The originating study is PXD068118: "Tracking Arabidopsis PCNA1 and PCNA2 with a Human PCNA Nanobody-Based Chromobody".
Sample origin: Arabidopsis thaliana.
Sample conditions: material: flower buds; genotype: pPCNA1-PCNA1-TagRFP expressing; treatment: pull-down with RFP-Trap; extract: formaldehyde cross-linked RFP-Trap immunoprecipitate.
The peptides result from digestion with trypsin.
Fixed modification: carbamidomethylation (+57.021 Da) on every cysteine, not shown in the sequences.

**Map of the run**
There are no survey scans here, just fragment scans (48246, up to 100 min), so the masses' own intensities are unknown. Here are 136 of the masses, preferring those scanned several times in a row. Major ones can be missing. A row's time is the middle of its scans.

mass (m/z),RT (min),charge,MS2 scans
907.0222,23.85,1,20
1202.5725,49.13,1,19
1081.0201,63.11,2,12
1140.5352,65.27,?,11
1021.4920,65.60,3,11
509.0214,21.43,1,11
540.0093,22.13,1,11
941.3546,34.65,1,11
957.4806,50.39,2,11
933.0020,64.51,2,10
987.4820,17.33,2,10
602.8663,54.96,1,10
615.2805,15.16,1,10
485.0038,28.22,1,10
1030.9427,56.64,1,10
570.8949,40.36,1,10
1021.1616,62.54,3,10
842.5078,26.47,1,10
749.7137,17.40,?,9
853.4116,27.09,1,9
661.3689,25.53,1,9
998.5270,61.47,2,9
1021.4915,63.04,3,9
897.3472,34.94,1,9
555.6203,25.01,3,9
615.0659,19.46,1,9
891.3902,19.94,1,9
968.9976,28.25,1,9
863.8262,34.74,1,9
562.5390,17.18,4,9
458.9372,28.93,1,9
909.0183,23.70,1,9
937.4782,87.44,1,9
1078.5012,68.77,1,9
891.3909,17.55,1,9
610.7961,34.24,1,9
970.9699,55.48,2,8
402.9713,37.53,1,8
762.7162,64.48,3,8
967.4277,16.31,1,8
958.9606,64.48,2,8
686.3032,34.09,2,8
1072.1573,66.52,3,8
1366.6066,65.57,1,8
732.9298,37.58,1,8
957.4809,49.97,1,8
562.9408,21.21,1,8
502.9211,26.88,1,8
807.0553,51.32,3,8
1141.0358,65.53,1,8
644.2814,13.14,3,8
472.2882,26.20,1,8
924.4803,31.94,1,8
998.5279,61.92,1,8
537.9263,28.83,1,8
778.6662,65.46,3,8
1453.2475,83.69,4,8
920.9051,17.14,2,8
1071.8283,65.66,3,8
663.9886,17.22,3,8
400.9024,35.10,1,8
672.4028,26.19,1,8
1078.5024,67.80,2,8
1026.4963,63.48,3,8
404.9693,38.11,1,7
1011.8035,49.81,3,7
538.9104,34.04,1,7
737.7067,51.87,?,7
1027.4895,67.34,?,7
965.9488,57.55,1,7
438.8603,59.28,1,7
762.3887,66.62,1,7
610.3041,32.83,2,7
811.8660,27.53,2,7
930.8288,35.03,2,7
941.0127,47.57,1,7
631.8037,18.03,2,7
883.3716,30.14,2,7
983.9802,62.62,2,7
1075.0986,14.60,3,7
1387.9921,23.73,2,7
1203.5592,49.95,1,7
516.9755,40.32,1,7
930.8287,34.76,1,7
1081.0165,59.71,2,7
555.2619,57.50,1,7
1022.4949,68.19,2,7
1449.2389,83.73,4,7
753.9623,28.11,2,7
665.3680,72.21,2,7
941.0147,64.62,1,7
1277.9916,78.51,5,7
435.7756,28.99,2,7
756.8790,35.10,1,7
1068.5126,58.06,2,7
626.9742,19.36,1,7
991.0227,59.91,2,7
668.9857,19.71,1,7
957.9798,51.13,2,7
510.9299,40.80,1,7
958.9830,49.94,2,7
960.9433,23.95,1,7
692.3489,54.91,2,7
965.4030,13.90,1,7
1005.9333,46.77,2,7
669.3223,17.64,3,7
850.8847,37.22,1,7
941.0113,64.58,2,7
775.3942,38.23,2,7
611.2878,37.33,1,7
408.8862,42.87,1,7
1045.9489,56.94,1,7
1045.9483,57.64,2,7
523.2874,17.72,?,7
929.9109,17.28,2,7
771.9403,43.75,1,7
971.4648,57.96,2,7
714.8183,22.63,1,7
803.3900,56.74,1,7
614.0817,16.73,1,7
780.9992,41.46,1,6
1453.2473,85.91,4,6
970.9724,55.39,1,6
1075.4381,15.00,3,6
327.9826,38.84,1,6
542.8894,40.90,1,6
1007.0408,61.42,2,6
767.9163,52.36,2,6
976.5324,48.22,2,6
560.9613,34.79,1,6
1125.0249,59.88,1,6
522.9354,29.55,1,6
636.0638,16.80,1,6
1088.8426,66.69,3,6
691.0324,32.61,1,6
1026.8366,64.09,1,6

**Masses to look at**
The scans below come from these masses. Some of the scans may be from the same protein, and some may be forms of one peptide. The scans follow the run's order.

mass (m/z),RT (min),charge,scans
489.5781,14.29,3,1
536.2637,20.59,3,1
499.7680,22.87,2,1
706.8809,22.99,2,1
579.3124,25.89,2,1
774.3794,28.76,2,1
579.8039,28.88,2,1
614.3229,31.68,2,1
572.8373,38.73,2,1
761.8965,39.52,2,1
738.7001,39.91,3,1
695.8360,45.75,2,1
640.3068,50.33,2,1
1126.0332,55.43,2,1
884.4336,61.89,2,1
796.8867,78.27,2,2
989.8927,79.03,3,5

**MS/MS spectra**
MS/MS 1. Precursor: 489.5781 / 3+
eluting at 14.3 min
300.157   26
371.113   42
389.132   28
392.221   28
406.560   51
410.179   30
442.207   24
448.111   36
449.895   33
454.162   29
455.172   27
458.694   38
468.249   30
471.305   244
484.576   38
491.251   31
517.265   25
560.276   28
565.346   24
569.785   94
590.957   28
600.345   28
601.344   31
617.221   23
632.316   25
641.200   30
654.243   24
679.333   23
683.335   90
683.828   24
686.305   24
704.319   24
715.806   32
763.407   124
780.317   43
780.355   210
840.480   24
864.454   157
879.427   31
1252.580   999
ID: TLDSDATYEPAKR
Confidence: near certain
Lower-ranked matches: none close
From: DNA ligase 1 (LIG1, Q42572)
Peak assignments:
y4: 471.305
y5: 600.345
y6: 763.407
y7: 864.454
y8++: 468.249
y11: 1252.580
y12++: 683.335
y10-H2O++: 560.276
b7-H2O: 686.305
int DSDA: 389.132

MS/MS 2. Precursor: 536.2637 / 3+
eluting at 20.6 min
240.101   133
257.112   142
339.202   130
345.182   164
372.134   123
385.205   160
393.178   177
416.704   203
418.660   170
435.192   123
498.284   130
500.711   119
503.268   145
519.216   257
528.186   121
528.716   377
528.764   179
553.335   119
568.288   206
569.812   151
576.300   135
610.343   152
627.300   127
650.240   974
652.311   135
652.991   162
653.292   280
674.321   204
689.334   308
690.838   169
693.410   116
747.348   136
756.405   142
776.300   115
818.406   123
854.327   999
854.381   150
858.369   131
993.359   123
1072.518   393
ID: unknown

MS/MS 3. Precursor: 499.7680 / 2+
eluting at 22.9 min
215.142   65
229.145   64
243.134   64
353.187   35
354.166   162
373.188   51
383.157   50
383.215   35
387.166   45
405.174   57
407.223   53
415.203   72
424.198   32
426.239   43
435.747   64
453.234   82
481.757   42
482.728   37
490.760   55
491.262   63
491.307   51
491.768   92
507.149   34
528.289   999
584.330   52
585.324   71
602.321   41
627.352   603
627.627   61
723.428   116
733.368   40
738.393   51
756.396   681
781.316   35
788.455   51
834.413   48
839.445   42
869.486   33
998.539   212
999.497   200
ID: ELEVIH(ox)SR
Confidence: likely
Lower-ranked matches: none close
From: Chlorophyll a-b binding protein 2, chloroplastic (LHCB1.1, P0CJ48) (or a close relative), if the peptide is right
Peak assignments:
y3: 415.203
y4: 528.289
y5: 627.352
y6: 756.396
y7: 869.486
b2: 243.134
b5: 584.330
y6-H2O: 738.393
y7-H2O++: 426.239
b3-H2O: 354.166
b4-H2O: 453.234
a2: 215.142
precursor-H2O++: 490.760
precursor-H2O++ 13C: 491.262

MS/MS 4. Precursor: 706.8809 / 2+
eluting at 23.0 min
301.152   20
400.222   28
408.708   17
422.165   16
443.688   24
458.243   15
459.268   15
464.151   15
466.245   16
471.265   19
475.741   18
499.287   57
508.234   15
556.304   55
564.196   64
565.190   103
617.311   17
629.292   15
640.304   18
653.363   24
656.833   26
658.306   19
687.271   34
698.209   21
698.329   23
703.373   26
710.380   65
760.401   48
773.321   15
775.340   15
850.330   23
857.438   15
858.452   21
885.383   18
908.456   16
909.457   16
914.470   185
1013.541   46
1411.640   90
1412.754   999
ID: GKDVVGFGPPPQSK
Confidence: near certain
Lower-ranked matches: none close
From: Replication factor C subunit 5 (RFC5, Q9CAQ8)
Peak assignments:
y6: 653.363
y7: 710.380
y9: 914.470
y10: 1013.541
b3: 301.152
b4: 400.222
b5: 499.287
b6: 556.304
b7: 703.373
b8: 760.401
b9: 857.438
precursor: 1412.754

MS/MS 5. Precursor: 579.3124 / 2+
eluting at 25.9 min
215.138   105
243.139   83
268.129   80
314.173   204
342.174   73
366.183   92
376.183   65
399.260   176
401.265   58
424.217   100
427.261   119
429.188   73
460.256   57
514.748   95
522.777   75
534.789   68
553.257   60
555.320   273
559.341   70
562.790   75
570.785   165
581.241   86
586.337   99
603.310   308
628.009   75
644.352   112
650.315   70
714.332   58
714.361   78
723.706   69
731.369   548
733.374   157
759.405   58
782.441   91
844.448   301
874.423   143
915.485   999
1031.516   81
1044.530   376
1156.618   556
ID: LEAIQINDNK
Confidence: near certain
Lower-ranked matches: none close
From: Leucine-rich repeat protein FLOR 1 (FLR1, Q9LH52)
Peak assignments:
y3: 376.183
y5: 603.310
y6: 731.369
y6++: 366.183
y7: 844.448
y8: 915.485
y9: 1044.530
y9++: 522.777
b3: 314.173
b4: 427.261
b5: 555.320
b7: 782.441
y6-NH3: 714.332
a2: 215.138
a4: 399.260

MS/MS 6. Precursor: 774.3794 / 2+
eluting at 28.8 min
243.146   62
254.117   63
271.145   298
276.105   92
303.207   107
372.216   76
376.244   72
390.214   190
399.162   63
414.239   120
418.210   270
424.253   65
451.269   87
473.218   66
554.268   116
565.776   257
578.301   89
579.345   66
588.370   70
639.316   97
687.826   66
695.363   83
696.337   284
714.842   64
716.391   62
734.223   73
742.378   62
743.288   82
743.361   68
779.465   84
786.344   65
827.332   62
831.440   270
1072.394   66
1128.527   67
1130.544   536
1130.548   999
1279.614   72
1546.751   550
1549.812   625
ID: not identified

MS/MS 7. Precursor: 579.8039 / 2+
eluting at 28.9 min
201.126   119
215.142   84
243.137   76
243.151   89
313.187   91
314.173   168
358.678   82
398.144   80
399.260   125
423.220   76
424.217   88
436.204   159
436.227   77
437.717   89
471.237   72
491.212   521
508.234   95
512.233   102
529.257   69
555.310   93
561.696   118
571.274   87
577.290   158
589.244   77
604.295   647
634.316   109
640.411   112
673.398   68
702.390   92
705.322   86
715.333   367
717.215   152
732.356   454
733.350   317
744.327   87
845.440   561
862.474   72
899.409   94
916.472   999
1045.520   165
Compared with scan 5, the neutral mass is about 0.98 Da heavier. Recurring here: scan 5's b3 and b5. Moved by the same mass: scan 5's y5 to 604.295, y6 to 732.356, y7 to 845.440, y8 to 916.472, y9 to 1045.520.
ID: LEAIQINDN(deam)K
Confidence: toss-up
Lower-ranked matches: LEAIQIN(deam)DNK (toss-up)
From: Leucine-rich repeat protein FLOR 1 (FLR1, Q9LH52)
Peak assignments under the best match:
y4: 491.212
y5: 604.295
y6: 732.356
y7: 845.440
y7++: 423.220
y8: 916.472
y9: 1045.520
b2: 243.137
b3: 314.173
b5: 555.310
y6-NH3: 715.333
a2: 215.142
int AIQ: 313.187

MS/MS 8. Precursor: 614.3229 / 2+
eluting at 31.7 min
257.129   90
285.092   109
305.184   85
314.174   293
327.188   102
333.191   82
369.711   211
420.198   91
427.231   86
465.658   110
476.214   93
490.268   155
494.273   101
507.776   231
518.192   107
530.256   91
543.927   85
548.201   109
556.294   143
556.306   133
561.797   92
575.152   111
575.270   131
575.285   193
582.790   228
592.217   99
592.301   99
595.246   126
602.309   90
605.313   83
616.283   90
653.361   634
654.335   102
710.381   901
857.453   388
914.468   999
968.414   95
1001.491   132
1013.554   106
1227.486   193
Against scan 4, the neutral mass is about 185.12 Da lighter. The peaks in common include scan 4's y6, y7, y9 and y10. Moved by the same mass: scan 4's b5 to 314.174 (b3 here), b8 to 575.285 (b6 here).
ID: DVVGFGPPPQSK
Confidence: near certain
Lower-ranked matches: none close
From: Replication factor C subunit 5 (RFC5, Q9CAQ8)
Peak assignments:
y5: 556.306
y6: 653.361
y6++: 327.188
y7: 710.381
y8: 857.453
y9: 914.468
y10: 1013.554
b3: 314.174
b6: 575.285
b7-H2O: 654.335
precursor-H2O++: 605.313

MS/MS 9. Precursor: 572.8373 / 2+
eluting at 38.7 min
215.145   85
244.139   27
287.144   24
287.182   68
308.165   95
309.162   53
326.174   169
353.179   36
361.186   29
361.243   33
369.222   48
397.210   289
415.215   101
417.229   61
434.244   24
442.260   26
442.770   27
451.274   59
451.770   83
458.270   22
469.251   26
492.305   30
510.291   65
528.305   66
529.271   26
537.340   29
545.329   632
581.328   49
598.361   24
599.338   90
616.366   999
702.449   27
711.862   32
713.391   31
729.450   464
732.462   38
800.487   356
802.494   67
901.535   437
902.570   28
ID: LETALELKAR with an M+1 precursor
Confidence: likely
Lower-ranked matches: none close
From: Tetratricopeptide repeat (TPR)-like superfamily protein (At2g47440, O22266), if the peptide is right
Peak assignments:
y5: 616.366
y6: 729.450
y7: 800.487
y8: 901.535
y8++: 451.274
b4: 415.215
b5: 528.305
y5-H2O: 598.361
y5-NH3: 599.338
y8-H2O++: 442.260
b3-H2O: 326.174
b4-H2O: 397.210
b5-H2O: 510.291

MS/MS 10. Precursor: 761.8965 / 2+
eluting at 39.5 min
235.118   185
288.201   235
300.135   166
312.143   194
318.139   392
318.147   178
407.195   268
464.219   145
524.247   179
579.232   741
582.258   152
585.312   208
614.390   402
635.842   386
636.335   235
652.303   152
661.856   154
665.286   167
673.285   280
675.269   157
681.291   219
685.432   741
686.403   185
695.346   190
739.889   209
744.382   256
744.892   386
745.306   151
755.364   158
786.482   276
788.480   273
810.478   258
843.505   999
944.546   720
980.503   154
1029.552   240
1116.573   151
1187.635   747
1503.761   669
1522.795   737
ID: FSTAGDTGTANIVLR
Confidence: likely
Lower-ranked matches: none close
Peak assignments:
y2: 288.201
y5: 614.390
y6: 685.432
y7: 786.482
y8: 843.505
y9: 944.546
y12: 1187.635
b4: 407.195
b5: 464.219
b6: 579.232
y12-H2O++: 585.312
y13-H2O++: 635.842
y13-NH3++: 636.335
b3-H2O: 318.147

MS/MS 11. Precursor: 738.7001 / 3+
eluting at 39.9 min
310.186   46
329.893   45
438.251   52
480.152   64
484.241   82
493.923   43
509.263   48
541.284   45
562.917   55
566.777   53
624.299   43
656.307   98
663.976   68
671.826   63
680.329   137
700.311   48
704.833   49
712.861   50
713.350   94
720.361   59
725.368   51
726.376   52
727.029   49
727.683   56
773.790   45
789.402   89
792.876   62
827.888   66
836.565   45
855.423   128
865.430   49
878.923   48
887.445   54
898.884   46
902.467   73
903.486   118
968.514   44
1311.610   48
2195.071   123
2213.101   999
ID: SKELTTEIDNNIEQ(deam)ISSYK with an M+1 precursor
Confidence: likely
Lower-ranked matches: SKELTTEIDN(deam)NIEQ(deam)ISSYK (long shot)
From: Keratin, type I cytoskeletal 10 (KRT10, P13645, Homo sapiens) (or a close relative), a common contaminant, if the peptide is right
Peak assignments under the best match:
y4: 484.241
y6: 726.376
y7: 855.423
y11: 1311.610
y11++: 656.307
y12++: 712.861
y14++: 827.888
b7: 789.402
b8: 902.467
b9++: 509.263
b15++: 865.430
precursor: 2213.101

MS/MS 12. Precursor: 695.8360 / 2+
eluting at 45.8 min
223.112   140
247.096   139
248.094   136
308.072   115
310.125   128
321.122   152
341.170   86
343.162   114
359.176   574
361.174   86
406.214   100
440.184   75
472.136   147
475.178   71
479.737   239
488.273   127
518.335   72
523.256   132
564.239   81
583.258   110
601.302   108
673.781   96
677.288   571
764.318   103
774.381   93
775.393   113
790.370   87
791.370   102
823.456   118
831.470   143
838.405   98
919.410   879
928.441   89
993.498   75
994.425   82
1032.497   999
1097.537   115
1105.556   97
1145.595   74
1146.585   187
ID: NMILELNASDDR
Confidence: very likely
Lower-ranked matches: none close
From: Replication factor C subunit 5 (RFC5, Q9CAQ8)
Peak assignments:
y6: 677.288
y7: 790.370
y8: 919.410
y9: 1032.497
y10: 1145.595
b3: 359.176
b5: 601.302
y4-NH3: 475.178
b3-H2O: 341.170

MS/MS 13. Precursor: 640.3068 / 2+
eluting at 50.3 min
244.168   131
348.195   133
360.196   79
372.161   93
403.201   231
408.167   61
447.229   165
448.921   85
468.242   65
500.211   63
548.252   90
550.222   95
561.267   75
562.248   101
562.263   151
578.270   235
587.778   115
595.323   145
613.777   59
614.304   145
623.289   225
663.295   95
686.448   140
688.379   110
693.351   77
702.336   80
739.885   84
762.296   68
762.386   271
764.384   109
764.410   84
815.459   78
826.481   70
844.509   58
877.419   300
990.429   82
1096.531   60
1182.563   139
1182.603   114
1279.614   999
ID: PSAFDALMSNAR
Confidence: near certain
Lower-ranked matches: none close
From: DNA ligase 1 (LIG1, Q42572)
Peak assignments:
y3: 360.196
y4: 447.229
y5: 578.270
y7: 762.386
y8: 877.419
y11: 1182.563
b4: 403.201
b7: 702.336
b5-H2O: 500.211
precursor: 1279.614

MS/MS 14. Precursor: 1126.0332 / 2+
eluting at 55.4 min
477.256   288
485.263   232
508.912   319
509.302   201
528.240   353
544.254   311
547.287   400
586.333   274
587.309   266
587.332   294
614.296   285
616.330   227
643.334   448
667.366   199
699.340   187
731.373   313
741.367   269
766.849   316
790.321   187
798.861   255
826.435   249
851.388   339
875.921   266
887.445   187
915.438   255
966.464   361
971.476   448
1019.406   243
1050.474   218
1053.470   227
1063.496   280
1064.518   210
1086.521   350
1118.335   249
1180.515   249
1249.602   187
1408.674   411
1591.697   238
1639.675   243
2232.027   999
ID: none found

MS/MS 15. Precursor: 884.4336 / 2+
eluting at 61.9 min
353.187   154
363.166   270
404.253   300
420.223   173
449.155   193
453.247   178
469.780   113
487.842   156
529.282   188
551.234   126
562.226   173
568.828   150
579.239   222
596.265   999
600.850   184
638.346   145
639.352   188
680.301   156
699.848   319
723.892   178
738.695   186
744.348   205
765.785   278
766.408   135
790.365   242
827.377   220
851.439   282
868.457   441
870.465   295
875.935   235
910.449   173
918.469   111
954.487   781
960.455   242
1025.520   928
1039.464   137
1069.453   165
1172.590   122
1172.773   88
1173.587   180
ID: (pyro)-QQIQDFASTQSFSLGK
Confidence: very likely
Lower-ranked matches: none close
From: Replication factor C subunit 5 (RFC5, Q9CAQ8)
Peak assignments:
y4: 404.253
y6: 638.346
y7: 766.408
y9: 954.487
y10: 1025.520
y11: 1172.590
b5: 596.265
b5-NH3: 579.239
int QSF: 363.166

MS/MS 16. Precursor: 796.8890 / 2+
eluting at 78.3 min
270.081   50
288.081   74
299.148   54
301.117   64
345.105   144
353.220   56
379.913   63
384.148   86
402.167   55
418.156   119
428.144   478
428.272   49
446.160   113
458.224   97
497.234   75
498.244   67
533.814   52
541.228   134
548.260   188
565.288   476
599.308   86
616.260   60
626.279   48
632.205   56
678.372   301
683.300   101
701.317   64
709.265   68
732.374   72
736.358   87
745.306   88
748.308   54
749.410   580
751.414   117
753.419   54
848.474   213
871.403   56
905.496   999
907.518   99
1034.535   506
ID: unidentified

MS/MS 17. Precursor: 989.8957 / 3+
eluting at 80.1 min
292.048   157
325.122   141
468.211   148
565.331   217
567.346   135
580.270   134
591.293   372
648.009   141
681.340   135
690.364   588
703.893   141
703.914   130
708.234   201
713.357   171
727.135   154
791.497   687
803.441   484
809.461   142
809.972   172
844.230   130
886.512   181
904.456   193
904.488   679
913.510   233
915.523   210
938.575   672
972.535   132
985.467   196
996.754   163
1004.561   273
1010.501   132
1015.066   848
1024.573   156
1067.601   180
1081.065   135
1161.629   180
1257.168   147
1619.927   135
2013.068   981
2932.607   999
ID: not identified

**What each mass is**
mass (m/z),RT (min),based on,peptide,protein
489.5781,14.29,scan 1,TLDSDATYEPAKR,LIG1
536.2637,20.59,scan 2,unlabelled,-
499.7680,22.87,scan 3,ELEVIH(ox)SR (uncertain),"LHCB1.1 (or a close relative), if the peptide is right"
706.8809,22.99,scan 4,GKDVVGFGPPPQSK,RFC5
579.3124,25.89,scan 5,LEAIQINDNK,FLR1
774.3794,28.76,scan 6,unlabelled,-
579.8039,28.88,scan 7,LEAIQINDN(deam)K (site uncertain),FLR1
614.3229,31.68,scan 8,DVVGFGPPPQSK,RFC5
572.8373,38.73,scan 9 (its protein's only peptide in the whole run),LETALELKAR with an M+1 precursor (uncertain),"Tetratricopeptide repeat (TPR)-like superfamily protein (O22266), if the peptide is right (rests on one peptide)"
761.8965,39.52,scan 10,FSTAGDTGTANIVLR (uncertain),-
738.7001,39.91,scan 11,SKELTTEIDNNIEQ(deam)ISSYK with an M+1 precursor (uncertain),"KRT10 of Homo sapiens (or a close relative), a contaminant, if the peptide is right"
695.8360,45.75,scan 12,NMILELNASDDR,RFC5
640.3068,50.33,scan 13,PSAFDALMSNAR,LIG1
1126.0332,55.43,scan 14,unlabelled,-
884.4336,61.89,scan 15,(pyro)-QQIQDFASTQSFSLGK,RFC5
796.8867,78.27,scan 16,unlabelled,-
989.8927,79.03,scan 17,unlabelled,-

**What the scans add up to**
- Scans 1 and 13: 2 peptides of DNA ligase 1 (LIG1, Q42572). These scans cover residues 53-64 and 602-614 of its 790 residues.
- Scans 4, 8, 12 and 15: 4 peptides of Replication factor C subunit 5 (RFC5, Q9CAQ8). These scans cover residues 24-37, 103-114 and 121-136 of its 369 residues.